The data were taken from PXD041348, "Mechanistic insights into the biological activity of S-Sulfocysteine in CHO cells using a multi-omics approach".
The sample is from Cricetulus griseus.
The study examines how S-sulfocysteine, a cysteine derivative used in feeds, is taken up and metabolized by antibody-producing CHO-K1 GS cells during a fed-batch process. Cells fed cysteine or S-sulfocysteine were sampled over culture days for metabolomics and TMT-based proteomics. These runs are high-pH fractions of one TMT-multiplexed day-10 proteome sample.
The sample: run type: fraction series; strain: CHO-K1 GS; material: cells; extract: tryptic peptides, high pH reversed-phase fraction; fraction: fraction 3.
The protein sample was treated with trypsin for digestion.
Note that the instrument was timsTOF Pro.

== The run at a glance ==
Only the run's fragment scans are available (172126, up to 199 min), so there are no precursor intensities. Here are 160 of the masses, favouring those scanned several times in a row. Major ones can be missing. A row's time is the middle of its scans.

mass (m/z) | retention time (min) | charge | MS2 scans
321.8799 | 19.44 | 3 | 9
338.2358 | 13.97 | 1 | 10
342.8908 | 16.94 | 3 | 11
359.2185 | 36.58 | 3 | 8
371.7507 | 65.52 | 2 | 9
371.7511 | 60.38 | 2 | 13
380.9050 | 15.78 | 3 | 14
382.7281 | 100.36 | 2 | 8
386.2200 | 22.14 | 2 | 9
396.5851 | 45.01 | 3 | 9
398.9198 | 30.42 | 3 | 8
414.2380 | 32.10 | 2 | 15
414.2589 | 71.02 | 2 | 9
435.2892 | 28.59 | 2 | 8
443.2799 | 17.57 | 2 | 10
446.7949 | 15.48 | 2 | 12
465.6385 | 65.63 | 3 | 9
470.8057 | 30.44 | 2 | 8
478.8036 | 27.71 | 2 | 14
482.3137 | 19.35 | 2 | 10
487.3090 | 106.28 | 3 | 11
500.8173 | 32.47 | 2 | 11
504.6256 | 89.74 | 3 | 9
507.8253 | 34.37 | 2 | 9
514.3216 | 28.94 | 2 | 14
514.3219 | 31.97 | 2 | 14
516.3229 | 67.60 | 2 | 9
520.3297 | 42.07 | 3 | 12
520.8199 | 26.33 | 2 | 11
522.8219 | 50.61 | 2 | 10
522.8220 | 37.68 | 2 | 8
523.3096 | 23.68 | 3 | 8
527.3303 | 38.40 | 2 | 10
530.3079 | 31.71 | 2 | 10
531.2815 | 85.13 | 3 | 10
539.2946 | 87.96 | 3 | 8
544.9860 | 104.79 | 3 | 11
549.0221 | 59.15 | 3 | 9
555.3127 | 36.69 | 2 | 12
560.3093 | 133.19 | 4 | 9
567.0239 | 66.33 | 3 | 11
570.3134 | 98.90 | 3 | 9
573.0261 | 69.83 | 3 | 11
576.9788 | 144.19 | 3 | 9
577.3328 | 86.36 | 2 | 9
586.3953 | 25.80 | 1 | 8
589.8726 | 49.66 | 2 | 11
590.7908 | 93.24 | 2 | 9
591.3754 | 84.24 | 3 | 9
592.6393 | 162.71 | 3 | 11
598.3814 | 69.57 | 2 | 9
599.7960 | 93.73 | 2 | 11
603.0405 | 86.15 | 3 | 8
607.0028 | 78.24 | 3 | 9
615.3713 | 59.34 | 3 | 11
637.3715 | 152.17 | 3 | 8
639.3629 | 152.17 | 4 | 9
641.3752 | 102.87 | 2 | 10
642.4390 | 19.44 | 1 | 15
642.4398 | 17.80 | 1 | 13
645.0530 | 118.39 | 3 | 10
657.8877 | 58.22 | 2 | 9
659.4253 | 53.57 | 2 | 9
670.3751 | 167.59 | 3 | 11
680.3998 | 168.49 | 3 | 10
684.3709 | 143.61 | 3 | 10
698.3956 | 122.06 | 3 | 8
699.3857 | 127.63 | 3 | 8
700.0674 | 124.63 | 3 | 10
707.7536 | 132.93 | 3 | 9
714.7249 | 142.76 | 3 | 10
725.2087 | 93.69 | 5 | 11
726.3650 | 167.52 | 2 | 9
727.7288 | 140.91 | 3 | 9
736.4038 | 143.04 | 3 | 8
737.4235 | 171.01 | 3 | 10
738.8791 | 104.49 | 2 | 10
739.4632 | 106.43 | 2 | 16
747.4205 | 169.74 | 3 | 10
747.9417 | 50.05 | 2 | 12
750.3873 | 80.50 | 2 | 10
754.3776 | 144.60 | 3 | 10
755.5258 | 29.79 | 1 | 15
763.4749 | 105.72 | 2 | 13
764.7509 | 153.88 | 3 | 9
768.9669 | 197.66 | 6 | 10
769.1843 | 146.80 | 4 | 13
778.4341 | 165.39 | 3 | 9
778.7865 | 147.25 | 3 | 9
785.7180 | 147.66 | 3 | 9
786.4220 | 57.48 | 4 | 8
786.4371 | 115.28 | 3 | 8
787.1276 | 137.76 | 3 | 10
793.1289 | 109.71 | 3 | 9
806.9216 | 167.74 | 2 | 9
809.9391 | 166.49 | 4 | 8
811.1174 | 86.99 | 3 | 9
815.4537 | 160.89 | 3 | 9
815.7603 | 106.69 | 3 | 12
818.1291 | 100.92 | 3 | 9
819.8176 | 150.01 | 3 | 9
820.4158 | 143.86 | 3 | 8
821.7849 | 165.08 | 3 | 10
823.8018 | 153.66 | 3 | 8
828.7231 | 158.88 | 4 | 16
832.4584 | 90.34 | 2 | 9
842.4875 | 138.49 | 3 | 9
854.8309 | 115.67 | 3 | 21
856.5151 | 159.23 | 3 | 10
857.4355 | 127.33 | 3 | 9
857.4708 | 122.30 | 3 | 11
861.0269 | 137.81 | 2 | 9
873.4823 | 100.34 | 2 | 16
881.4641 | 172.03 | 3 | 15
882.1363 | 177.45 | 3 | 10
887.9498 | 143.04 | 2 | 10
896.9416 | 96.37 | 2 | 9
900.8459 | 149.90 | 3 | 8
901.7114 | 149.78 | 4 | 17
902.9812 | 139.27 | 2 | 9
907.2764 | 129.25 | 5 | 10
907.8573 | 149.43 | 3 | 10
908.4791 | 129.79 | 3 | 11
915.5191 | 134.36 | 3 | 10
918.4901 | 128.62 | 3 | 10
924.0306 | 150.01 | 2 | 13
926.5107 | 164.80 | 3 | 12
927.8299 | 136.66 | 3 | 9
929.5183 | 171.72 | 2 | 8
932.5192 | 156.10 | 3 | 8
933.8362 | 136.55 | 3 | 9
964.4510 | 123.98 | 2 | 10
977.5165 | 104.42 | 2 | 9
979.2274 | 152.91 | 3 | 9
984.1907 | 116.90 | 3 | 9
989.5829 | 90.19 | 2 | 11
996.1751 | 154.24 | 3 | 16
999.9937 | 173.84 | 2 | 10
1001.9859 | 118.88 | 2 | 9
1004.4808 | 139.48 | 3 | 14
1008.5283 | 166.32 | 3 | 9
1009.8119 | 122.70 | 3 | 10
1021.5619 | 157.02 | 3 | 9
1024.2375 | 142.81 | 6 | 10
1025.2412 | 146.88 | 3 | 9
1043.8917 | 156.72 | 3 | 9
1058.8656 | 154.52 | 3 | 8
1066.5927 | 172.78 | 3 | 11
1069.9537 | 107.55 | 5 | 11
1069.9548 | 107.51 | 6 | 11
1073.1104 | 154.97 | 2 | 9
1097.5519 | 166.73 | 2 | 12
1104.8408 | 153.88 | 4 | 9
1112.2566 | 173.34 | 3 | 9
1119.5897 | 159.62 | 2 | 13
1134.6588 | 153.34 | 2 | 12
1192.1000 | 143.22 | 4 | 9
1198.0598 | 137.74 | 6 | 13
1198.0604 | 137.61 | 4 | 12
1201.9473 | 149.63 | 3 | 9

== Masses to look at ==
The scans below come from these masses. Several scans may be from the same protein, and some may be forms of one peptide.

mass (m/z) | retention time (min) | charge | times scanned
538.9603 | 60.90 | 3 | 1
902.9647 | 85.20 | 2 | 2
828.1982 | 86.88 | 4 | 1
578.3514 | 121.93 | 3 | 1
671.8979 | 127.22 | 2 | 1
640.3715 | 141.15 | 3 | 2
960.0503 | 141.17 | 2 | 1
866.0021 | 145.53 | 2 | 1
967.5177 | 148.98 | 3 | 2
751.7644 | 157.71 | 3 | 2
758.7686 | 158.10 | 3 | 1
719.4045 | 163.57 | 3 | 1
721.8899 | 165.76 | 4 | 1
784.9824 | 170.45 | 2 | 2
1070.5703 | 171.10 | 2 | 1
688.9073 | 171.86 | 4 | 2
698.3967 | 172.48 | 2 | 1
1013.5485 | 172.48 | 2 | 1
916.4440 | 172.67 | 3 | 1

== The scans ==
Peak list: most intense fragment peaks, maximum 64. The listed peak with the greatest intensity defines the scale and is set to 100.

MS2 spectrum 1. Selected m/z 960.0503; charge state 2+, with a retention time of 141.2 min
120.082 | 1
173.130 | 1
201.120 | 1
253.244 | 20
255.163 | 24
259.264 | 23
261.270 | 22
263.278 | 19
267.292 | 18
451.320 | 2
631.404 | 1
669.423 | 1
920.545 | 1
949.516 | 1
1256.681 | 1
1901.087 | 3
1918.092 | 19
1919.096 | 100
Assigned peaks:
451.320  y1
669.423  y3
949.516  b6
1919.096  p
120.082  immonium F
Candidate: [TMTpro]-SLESLDTSLFAK[TMTpro] [90%]
Protein: Splicing factor 3A subunit 3 (Sf3a3, G3HE04)

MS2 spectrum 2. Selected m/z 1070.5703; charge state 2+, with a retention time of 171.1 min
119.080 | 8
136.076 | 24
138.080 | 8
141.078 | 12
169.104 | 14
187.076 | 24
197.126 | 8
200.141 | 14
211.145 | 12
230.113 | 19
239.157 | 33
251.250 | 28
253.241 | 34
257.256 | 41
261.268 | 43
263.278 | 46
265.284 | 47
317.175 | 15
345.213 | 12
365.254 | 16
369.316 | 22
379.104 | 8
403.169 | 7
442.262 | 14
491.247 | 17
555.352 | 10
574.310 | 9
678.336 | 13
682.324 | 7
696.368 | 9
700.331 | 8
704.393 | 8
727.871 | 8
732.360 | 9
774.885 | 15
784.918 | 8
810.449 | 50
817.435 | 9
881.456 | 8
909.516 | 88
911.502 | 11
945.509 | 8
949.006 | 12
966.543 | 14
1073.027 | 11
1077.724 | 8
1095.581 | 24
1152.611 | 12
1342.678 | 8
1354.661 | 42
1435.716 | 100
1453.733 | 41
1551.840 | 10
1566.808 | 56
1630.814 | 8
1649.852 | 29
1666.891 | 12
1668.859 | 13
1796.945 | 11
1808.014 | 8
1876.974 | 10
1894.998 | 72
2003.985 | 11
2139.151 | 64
Assigned peaks:
345.213  y3
574.310  y5
810.449  b4
909.516  b5
966.543  b6
1095.581  b7
1152.611  b8
1354.661  b10
1453.733  b11
1566.808  b12
1894.998  b15
1435.716  b11-H2O
1649.852  b13-H2O
1876.974  b15-H2O
230.113  internal-TQ
442.262  internal-VITQ
Candidate: [TMTpro]-NMFLVGEGDSVITQVLN [99%]
Protein: PC4 and SFRS1-interacting protein (Psip1, A0A061IJB5)

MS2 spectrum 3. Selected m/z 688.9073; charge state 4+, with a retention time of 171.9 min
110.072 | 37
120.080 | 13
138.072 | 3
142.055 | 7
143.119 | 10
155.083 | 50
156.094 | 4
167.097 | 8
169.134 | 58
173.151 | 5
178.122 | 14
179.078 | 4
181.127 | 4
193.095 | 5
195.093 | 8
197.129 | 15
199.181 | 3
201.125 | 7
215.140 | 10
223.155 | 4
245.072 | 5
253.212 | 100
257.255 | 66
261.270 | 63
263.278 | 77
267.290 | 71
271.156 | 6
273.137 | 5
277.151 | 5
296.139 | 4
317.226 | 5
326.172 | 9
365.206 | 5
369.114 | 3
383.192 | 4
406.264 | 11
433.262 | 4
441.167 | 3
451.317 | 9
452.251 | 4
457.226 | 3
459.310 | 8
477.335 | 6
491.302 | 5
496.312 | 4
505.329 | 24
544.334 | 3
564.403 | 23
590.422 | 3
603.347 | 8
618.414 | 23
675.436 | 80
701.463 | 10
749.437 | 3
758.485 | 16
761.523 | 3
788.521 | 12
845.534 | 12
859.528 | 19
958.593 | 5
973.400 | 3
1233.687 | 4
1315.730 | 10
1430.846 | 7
Assigned peaks:
451.317  y1
564.403  y2
701.463  y3
758.485  y4
859.528  y5
958.593  y6
544.334  y7²⁺
1315.730  y9
406.264  b1
505.329  b2
618.414  b3
675.436  b4
788.521  b5
845.534  b6
477.335  a2
590.422  a3
326.172  internal-PVE
383.192  internal-GPVE
457.226  internal-IDEV
110.072  immonium H
Candidate: [TMTpro]-TVLGIGPGPVELIDEVTGHLK[TMTpro] [99%]
Protein: Peptidyl-tRNA hydrolase 2, mitochondrial (Ptrh2, A0A9J7GBP1)

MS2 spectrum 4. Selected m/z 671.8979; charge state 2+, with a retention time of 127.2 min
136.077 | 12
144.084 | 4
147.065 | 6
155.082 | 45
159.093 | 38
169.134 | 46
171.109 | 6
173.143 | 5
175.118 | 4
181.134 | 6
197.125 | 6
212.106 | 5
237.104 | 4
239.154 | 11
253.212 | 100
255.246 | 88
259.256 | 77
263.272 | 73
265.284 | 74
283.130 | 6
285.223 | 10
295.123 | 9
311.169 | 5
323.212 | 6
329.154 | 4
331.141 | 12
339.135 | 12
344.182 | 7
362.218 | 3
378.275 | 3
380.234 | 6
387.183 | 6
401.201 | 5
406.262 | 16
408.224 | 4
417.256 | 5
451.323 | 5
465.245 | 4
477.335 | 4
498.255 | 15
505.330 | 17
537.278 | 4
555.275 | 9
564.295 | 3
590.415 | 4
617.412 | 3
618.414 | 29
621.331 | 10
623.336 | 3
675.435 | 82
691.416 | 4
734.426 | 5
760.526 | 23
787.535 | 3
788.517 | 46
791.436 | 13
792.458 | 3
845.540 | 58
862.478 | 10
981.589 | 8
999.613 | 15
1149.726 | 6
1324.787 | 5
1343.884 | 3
Against scan 3, this peptide measures about 1409.82 Da lighter. Shared peaks include that scan's b1, b2, b3, b4, b5 and b6.
Assigned peaks:
344.182  y3
401.201  y4
498.255  y5
555.275  y6
406.262  b1
505.330  b2
618.414  b3
675.435  b4
788.517  b5
845.540  b6
999.613  b8
477.335  a2
590.415  a3
760.526  a5
Candidate: [TMTpro]-TVLGIGPGPVE [99%]
Protein: Peptidyl-tRNA hydrolase 2, mitochondrial (Ptrh2, A0A9J7GBP1)

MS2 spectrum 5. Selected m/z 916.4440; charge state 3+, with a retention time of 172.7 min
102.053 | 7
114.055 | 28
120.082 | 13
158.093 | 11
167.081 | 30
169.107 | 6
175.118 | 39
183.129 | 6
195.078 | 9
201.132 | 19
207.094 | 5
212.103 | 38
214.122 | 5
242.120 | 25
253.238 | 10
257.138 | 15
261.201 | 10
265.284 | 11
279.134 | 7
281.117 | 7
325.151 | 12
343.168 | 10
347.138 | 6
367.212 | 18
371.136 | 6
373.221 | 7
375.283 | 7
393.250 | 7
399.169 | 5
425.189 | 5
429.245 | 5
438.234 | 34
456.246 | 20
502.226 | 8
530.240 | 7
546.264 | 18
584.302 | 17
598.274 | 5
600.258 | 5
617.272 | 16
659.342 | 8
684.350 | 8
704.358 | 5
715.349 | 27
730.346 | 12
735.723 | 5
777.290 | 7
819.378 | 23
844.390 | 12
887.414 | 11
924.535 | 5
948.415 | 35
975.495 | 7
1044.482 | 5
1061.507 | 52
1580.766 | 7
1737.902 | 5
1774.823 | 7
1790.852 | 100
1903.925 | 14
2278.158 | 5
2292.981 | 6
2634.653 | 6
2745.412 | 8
Assigned peaks:
175.118  y1
546.264  y4
659.342  y5
819.378  y6
948.415  y7
1061.507  y8
1790.852  y15
1903.925  y16
114.055  b1
343.168  b3
456.246  b4
584.302  b5
715.349  b6
844.390  b7
158.093  y1-NH3
1044.482  y8-NH3
887.414  y15-NH3²⁺
325.151  b3-H2O
438.234  b4-H2O
214.122  a2
212.103  internal-PN
530.240  internal-PNFGN
617.272  internal-PNFGNS
120.082  immonium F
Candidate: [Acetyl]-AQTLQMEIPNFGNSILEC[Carbamidomethyl]LNEQR [99%]
Protein: Nucleus accumbens-associated protein 1 isoform X1 (Nacc1, A0A9J7FP82)

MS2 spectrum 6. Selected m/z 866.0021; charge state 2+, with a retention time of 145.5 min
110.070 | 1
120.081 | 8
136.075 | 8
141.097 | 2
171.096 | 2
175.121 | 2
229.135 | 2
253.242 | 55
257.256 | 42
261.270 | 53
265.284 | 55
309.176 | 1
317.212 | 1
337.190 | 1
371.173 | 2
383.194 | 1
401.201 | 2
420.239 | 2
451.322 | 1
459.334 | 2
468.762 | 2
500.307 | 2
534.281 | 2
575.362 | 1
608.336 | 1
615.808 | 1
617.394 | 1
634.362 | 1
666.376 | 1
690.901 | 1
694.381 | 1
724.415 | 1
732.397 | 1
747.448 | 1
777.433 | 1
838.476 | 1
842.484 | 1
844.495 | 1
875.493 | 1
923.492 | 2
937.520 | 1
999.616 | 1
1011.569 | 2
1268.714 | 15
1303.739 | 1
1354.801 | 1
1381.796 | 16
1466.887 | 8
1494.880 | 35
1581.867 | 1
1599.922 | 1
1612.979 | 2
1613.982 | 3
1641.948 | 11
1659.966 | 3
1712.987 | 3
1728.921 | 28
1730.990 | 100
Assigned peaks:
732.397  y7
420.239  b1
999.616  b3
1268.714  b6
1381.796  b7
1494.880  b8
1641.948  b9
1466.887  a8
1730.990  p
120.081  immonium F
Candidate: [TMTpro]-DFK[TMTpro]PGDLIFA [99%]
Protein: PC4 and SFRS1-interacting protein (Psip1, A0A061IJB5)

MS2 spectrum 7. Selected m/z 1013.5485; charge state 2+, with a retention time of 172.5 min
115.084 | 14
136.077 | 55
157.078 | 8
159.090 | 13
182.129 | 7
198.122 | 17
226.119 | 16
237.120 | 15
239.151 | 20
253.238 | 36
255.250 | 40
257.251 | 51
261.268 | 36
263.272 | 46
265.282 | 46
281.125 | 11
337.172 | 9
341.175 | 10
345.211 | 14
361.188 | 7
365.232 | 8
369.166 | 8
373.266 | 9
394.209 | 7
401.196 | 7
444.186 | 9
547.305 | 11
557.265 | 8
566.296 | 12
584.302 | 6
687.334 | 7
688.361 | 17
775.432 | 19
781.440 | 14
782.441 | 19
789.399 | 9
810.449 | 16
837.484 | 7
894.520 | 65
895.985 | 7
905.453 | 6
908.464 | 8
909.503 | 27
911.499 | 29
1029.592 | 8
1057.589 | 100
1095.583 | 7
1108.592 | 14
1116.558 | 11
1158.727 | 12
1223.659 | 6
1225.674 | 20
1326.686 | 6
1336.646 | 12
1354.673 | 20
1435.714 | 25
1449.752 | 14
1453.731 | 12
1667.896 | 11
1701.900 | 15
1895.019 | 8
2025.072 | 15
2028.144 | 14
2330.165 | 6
Against scan 2, this peptide measures about 114.04 Da lighter. Recurring here: that scan's b4, b5, b7, b10, b11 and b15.
Assigned peaks:
810.449  b4
909.503  b5
1095.583  b7
1354.673  b10
1453.731  b11
1667.896  b13
1895.019  b15
1336.646  b10-H2O
1435.714  b11-H2O
Candidate: [TMTpro]-NMFLVGEGDSVITQVL [55%]
Protein: PC4 and SFRS1-interacting protein (Psip1, A0A061IJB5), if the peptide is right

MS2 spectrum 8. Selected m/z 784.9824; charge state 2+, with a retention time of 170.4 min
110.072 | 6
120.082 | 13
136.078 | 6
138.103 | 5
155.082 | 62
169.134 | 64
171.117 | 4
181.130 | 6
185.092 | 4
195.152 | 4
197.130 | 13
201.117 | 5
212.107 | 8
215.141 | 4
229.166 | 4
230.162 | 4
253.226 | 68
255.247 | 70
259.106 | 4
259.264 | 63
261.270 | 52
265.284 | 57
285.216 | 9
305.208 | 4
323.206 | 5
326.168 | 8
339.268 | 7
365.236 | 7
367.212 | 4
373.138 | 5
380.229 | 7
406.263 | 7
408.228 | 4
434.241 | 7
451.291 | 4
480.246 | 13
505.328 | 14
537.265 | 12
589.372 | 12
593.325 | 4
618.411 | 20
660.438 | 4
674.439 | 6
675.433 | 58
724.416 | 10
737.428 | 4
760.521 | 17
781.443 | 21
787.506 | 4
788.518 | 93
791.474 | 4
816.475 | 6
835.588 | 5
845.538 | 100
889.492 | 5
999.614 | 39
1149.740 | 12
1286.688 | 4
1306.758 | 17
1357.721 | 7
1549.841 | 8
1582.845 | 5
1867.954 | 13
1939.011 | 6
Against scan 4, the neutral mass is about 226.17 Da heavier. The peaks in common include that scan's b1, b2, b3, b4, b5, b6 and b8. Shifted by that mass: scan 4's y5 to 724.416 (y7 here), y6 to 781.443 (y8 here).
Assigned peaks:
724.416  y7
781.443  y8
406.263  b1
505.328  b2
618.411  b3
675.433  b4
788.518  b5
845.538  b6
999.614  b8
1306.758  b11-H2O
760.521  a5
326.168  internal-PVE
480.246  internal-PGPVE
593.325  internal-PGPVEL
Candidate: [TMTpro]-TVLGIGPGPVELI [99%]
Protein: Peptidyl-tRNA hydrolase 2, mitochondrial (Ptrh2, A0A9J7GBP1)

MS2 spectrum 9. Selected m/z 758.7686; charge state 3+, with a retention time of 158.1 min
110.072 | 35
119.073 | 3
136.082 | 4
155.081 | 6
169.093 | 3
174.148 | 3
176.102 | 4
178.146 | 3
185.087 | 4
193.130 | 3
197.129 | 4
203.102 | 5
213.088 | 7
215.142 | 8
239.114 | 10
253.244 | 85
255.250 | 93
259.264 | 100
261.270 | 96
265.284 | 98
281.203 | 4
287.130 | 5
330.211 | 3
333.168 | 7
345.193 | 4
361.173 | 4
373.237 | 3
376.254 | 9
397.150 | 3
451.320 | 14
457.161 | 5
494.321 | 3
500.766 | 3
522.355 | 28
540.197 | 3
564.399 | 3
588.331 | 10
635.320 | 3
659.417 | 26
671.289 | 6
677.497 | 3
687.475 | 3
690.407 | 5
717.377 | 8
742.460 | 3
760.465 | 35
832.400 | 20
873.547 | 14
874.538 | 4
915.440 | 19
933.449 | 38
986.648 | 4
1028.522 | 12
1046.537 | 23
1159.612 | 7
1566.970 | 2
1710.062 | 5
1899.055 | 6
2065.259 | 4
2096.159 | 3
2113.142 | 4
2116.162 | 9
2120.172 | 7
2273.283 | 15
Assigned peaks:
451.320  y1
522.355  y2
659.417  y3
330.211  y3²⁺
760.465  y4
873.547  y5
986.648  y6
1899.055  y14
376.254  b1
588.331  b3
717.377  b4
832.400  b5
933.449  b6
1046.537  b7
1159.612  b8
742.460  y4-H2O
915.440  b6-H2O
1028.522  b7-H2O
671.289  internal-PDEDTL
110.072  immonium H
Candidate: [TMTpro]-APDEDTLIELLTHAK[TMTpro] [99%]
Protein: Peptidyl-tRNA hydrolase 2, mitochondrial (Ptrh2, A0A9J7GBP1)

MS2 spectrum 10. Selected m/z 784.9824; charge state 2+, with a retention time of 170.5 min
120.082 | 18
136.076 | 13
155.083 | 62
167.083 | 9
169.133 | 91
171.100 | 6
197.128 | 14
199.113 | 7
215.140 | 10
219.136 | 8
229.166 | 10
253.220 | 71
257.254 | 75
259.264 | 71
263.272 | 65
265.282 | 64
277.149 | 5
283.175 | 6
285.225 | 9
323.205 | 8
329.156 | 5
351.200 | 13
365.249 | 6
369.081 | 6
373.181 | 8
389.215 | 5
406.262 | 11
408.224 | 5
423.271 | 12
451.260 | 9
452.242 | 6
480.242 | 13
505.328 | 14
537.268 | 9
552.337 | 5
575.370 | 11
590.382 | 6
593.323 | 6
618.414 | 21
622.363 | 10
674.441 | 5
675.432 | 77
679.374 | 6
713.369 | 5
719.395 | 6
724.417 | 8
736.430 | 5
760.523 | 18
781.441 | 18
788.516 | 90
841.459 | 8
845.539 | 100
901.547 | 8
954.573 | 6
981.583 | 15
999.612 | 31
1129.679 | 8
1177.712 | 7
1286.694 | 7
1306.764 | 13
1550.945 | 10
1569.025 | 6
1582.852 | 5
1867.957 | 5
The same precursor as scan 8 and at about the same time. The peaks in common include that scan's b2, b3, b4, b5, b6, b8, y7 and y8.
Assigned peaks:
724.417  y7
781.441  y8
406.262  b1
505.328  b2
618.414  b3
675.432  b4
788.516  b5
845.539  b6
999.612  b8
552.337  y5-H2O
1177.712  b10-H2O
1306.764  b11-H2O
760.523  a5
351.200  internal-PGPV
480.242  internal-PGPVE
593.323  internal-PGPVEL
Candidate: [TMTpro]-TVLGIGPGPVELI [99%]
Protein: Peptidyl-tRNA hydrolase 2, mitochondrial (Ptrh2, A0A9J7GBP1)

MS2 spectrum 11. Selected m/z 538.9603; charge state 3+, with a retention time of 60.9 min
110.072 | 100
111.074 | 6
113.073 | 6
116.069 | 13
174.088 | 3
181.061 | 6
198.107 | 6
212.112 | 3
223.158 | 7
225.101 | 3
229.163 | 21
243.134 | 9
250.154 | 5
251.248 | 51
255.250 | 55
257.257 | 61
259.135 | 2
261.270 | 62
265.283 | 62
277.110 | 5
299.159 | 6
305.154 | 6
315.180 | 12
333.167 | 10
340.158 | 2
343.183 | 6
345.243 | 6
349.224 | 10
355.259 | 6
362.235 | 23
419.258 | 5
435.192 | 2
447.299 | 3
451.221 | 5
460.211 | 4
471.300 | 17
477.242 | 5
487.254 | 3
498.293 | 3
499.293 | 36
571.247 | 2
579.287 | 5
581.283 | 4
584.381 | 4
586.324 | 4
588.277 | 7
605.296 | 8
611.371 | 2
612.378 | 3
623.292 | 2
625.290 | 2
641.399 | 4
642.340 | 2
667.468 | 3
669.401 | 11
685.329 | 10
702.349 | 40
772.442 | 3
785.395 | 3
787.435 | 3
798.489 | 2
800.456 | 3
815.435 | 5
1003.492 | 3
Assigned peaks:
477.242  y4
605.296  y5
702.349  y6
815.435  y7
1003.492  y9
362.235  b1
499.293  b2
250.154  b2²⁺
612.378  b3
669.401  b4
800.456  b5
259.135  y2-NH3
460.211  y4-NH3
588.277  y5-NH3
685.329  y6-NH3
471.300  a2
584.381  a3
772.442  a5
340.158  internal-PQN
110.072  immonium H
111.074  immonium H iso1
Candidate: [TMTpro]-GHLGMLPQNSTR [99%]
Protein: Peptidyl-tRNA hydrolase 2, mitochondrial (Ptrh2, A0A9J7GBP1)

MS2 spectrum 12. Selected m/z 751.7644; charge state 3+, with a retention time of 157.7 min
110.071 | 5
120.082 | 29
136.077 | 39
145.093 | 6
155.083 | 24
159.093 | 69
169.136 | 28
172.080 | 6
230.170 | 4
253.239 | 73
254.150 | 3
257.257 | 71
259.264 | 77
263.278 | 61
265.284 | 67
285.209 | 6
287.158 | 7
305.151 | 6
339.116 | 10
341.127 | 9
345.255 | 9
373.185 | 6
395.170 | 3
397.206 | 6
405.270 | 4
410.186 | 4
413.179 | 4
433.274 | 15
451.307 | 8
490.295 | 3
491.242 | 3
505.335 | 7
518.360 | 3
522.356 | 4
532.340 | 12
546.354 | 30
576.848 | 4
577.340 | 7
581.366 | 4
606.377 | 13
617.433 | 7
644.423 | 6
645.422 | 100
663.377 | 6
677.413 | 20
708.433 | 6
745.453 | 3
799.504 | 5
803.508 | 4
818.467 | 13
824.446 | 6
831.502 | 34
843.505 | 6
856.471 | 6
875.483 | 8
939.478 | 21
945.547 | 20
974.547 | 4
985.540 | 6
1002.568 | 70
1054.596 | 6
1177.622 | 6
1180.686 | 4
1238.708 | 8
Assigned peaks: none made
Candidate: no peptide assigned

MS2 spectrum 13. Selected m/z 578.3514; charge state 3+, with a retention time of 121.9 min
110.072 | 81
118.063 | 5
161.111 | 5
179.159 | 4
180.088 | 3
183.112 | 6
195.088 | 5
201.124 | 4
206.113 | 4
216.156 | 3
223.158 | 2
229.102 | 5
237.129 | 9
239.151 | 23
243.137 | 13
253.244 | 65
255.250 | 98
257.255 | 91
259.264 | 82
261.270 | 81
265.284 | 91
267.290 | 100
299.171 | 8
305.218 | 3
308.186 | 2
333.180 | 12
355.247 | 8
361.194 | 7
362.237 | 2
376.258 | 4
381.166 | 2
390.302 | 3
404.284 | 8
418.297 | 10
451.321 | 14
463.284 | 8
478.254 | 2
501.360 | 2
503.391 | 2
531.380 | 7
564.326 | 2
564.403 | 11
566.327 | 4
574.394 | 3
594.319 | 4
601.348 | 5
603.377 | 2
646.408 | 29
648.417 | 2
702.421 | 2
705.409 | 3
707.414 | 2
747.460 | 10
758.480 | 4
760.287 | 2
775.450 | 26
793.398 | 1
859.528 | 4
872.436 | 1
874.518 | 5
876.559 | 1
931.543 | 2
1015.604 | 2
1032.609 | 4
Against scan 3, the neutral mass is about 1019.57 Da lighter. Recurring here: scan 3's y1, y2, y4 and y5.
Assigned peaks:
451.321  y1
564.403  y2
758.480  y4
859.528  y5
418.297  b1
531.380  b2
646.408  b3
775.450  b4
874.518  b5
390.302  a1
503.391  a2
747.460  a4
110.072  immonium H
Candidate: [TMTpro]-LIDEVTGHLK[TMTpro] [98%]
Protein: Peptidyl-tRNA hydrolase 2, mitochondrial (Ptrh2, A0A9J7GBP1)

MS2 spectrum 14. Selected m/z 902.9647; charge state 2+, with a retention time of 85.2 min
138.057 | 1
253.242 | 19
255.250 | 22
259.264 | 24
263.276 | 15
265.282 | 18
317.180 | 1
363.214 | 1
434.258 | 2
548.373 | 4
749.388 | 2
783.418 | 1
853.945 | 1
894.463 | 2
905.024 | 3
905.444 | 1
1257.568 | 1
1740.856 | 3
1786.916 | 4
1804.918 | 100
Assigned peaks:
548.373  y2
434.258  b1
749.388  b3
1257.568  b7
894.463  p-NH3²⁺
1804.918  p
Candidate: [TMTpro]-EWEYC[Carbamidomethyl]GQPK[TMTpro] [90%]
Protein: Peptidyl-tRNA hydrolase 2, mitochondrial (Ptrh2, A0A9J7GBP1)

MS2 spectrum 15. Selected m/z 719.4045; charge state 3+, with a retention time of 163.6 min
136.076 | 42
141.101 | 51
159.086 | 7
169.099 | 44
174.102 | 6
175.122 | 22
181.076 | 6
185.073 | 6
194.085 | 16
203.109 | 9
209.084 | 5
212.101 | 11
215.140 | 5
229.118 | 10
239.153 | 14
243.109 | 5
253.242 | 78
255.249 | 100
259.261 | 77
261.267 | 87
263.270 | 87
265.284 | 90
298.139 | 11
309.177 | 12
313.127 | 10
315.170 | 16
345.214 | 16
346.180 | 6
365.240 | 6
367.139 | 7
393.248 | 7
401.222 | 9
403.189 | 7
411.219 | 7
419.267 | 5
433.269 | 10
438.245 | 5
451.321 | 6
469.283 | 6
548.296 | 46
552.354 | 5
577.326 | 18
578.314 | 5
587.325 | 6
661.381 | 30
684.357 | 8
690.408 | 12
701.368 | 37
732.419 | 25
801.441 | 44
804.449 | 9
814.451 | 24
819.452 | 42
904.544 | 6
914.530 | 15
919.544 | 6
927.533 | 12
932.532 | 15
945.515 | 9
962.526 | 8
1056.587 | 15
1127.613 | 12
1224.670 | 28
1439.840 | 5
Assigned peaks:
346.180  y3
587.325  y5
701.368  y6
814.451  y7
927.533  y8
1056.587  y9
1127.613  y10
1224.670  y11
433.269  b1
548.296  b2
661.381  b3
732.419  b4
819.452  b5
932.532  b6
801.441  b5-H2O
914.530  b6-H2O
904.544  a6
298.139  internal-PAE
Candidate: [TMTpro]-QDLASLPAELINQIGNR [99%]
Protein: Nucleus accumbens-associated protein 1 isoform X1 (Nacc1, A0A9J7FP82)

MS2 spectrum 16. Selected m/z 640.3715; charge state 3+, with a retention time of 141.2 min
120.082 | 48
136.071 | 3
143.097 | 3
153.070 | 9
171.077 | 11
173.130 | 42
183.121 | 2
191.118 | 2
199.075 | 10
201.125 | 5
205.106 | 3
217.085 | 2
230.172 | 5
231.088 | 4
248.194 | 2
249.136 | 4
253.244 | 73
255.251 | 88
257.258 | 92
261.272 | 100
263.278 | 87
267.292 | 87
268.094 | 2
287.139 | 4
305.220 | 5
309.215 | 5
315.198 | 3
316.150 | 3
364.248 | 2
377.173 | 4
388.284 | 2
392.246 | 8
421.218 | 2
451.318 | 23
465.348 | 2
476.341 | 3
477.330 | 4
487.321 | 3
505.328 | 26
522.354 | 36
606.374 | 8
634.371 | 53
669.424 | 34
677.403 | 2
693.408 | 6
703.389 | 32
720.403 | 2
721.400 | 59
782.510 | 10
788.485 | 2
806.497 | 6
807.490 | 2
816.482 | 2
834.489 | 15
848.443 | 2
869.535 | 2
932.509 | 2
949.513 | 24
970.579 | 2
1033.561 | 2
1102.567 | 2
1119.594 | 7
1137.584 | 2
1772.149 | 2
Same neutral mass as scan 1, at another charge and at about the same time. Recurring here: scan 1's b6, y1 and y3.
Assigned peaks:
451.318  y1
522.354  y2
669.424  y3
782.510  y4
869.535  y5
970.579  y6
392.246  b1
505.328  b2
634.371  b3
721.400  b4
834.489  b5
949.513  b6
1137.584  b8
487.321  b2-H2O
703.389  b4-H2O
816.482  b5-H2O
1119.594  b8-H2O
364.248  a1
477.330  a2
606.374  a3
693.408  a4
316.150  internal-SLD
120.082  immonium F
Candidate: [TMTpro]-SLESLDTSLFAK[TMTpro] [99%]
Protein: Splicing factor 3A subunit 3 (Sf3a3, G3HE04)

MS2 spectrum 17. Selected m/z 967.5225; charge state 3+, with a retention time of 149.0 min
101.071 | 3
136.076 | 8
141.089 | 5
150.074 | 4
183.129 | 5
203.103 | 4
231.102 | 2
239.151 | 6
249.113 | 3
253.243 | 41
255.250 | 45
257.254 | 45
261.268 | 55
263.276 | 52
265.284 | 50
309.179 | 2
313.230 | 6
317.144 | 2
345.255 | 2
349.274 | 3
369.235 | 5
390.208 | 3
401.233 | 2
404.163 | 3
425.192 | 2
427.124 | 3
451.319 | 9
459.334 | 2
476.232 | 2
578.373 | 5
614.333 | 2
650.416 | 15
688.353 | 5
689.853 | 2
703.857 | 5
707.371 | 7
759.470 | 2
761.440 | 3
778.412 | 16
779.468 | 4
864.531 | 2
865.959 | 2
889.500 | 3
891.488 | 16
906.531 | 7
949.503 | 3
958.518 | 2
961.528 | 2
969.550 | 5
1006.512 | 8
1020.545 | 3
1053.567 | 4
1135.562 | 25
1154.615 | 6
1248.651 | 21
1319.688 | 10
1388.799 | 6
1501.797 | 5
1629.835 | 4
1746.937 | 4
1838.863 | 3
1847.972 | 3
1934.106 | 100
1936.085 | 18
Assigned peaks:
451.319  y1
650.416  y3
906.531  y5
1053.567  y6
1154.615  y7
707.371  b3
778.412  b4
891.488  b5
1006.512  b6
1135.562  b7
1248.651  b8
1319.688  b9
1746.937  b13
1847.972  b14
761.440  y4-NH3
889.500  y5-NH3
1501.797  b11-H2O
1629.835  b12-H2O
101.071  immonium Q
Candidate: [TMTpro]-C[Carbamidomethyl]IEALDELASLQVTM[Oxidation]QQAQK[TMTpro] [99%]
Protein: PC4 and SFRS1-interacting protein (Psip1, A0A061IJB5)

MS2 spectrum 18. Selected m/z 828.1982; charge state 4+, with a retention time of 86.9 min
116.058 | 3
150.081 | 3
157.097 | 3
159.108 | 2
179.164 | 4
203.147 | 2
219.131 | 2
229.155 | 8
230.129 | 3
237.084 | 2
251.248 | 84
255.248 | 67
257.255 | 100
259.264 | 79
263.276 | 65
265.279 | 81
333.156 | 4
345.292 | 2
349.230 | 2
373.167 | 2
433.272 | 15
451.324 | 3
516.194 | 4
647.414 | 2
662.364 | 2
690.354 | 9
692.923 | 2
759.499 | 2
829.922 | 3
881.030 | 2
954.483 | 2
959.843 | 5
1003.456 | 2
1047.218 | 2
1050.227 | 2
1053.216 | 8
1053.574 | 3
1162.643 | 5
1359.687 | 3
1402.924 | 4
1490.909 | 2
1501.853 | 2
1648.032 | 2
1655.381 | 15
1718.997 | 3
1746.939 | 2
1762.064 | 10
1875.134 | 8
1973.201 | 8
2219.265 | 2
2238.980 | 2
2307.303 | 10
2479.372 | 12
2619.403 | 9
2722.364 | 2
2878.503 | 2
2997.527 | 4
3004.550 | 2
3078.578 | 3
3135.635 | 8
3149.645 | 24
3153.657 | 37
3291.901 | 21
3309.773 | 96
Assigned peaks:
451.324  y1
759.499  y5²⁺
1762.064  y7
1875.134  y8
2307.303  y12
959.843  y17³⁺
433.272  b1
690.354  b3
662.364  a3
3309.773  p
Candidate: [TMTpro]-QPC[Carbamidomethyl]PSESDMVIDEDK[TMTpro]SK[TMTpro]K[TMTpro] [90%]
Protein: PC4 and SFRS1-interacting protein (Psip1, A0A061IJB5)

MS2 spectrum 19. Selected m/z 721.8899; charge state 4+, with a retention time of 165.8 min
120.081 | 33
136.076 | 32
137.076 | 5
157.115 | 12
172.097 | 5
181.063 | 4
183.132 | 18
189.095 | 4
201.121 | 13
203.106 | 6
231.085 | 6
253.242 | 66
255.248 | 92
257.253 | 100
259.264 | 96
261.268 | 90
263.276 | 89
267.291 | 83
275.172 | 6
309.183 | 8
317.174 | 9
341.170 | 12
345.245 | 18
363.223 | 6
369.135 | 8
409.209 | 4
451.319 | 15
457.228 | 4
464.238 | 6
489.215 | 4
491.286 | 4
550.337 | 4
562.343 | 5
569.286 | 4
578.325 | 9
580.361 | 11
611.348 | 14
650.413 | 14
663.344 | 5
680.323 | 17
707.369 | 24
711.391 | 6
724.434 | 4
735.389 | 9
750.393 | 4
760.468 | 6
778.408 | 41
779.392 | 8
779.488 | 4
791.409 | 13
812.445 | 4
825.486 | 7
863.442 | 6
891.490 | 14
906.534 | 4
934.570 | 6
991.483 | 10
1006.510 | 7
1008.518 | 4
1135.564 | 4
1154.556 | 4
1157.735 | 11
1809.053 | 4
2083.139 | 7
Compared with scan 17, this peptide measures about 16.02 Da lighter. Recurring here: that scan's b3, b4, b5, b6, b7, y1, y3 and y5.
Assigned peaks:
451.319  y1
650.413  y3
906.534  y5
578.325  b2
707.369  b3
778.408  b4
891.490  b5
1006.510  b6
1135.564  b7
562.343  y2-NH3
550.337  a2
Candidate: [TMTpro]-C[Carbamidomethyl]IEALDELASLQVTMQQAQK[TMTpro] [90%]
Protein: PC4 and SFRS1-interacting protein (Psip1, A0A061IJB5)

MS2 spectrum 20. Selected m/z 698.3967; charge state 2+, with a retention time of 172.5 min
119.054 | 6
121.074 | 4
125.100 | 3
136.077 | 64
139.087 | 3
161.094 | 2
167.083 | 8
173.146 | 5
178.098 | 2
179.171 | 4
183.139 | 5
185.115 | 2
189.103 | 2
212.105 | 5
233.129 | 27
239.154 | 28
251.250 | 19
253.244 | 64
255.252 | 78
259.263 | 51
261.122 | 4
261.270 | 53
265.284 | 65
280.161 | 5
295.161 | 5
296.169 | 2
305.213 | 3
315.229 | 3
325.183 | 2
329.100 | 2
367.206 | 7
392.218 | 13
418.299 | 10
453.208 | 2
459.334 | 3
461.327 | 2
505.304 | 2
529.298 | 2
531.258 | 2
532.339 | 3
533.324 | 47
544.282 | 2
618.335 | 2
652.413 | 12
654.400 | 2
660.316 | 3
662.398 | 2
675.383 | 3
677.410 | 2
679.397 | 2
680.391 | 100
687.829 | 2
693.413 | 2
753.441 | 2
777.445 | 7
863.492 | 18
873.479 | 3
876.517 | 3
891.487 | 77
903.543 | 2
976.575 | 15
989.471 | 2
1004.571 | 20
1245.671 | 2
Assigned peaks: none made
Candidate: no peptide assigned

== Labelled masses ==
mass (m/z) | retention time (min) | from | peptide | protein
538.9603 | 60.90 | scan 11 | [TMTpro]-GHLGMLPQNSTR | Ptrh2
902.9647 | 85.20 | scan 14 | [TMTpro]-EWEYC[Carbamidomethyl]GQPK[TMTpro] | Ptrh2
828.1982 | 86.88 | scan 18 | [TMTpro]-QPC[Carbamidomethyl]PSESDMVIDEDK[TMTpro]SK[TMTpro]K[TMTpro] | Psip1
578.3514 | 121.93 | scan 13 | [TMTpro]-LIDEVTGHLK[TMTpro] | Ptrh2
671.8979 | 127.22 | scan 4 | [TMTpro]-TVLGIGPGPVE | Ptrh2
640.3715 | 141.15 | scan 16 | [TMTpro]-SLESLDTSLFAK[TMTpro] | Sf3a3
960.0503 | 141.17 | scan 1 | [TMTpro]-SLESLDTSLFAK[TMTpro] | Sf3a3
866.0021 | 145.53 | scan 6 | [TMTpro]-DFK[TMTpro]PGDLIFA | Psip1
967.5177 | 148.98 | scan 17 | [TMTpro]-C[Carbamidomethyl]IEALDELASLQVTM[Oxidation]QQAQK[TMTpro] | Psip1
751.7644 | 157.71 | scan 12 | unlabelled | -
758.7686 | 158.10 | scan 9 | [TMTpro]-APDEDTLIELLTHAK[TMTpro] | Ptrh2
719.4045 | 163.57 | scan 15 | [TMTpro]-QDLASLPAELINQIGNR | Nacc1
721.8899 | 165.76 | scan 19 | [TMTpro]-C[Carbamidomethyl]IEALDELASLQVTMQQAQK[TMTpro] | Psip1
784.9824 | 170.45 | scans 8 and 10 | [TMTpro]-TVLGIGPGPVELI | Ptrh2
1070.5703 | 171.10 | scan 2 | [TMTpro]-NMFLVGEGDSVITQVLN | Psip1
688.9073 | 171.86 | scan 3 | [TMTpro]-TVLGIGPGPVELIDEVTGHLK[TMTpro] | Ptrh2
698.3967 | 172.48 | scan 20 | unlabelled | -
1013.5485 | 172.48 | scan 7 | [TMTpro]-NMFLVGEGDSVITQVL (uncertain) | Psip1, if the peptide is right
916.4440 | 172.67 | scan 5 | [Acetyl]-AQTLQMEIPNFGNSILEC[Carbamidomethyl]LNEQR | Nacc1

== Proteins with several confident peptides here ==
- Scans 2, 6, 17, 18 and 19: 4 peptides of PC4 and SFRS1-interacting protein (Psip1, A0A061IJB5). These scans cover residues 4-13, 201-218, 372-391 and 424-440 of its 529 residues. Scan 7 may belong here too.
- Scans 3, 4, 8, 9, 10, 11, 13 and 14: 7 peptides of Peptidyl-tRNA hydrolase 2, mitochondrial (Ptrh2, A0A9J7GBP1). These scans cover residues 88-99, 162-170, 175-189 and 212-232 of its 234 residues.
- Scans 5 and 15: 2 peptides of Nucleus accumbens-associated protein 1 isoform X1 (Nacc1, A0A9J7FP82). These scans cover residues 43-65 and 364-380 of its 561 residues.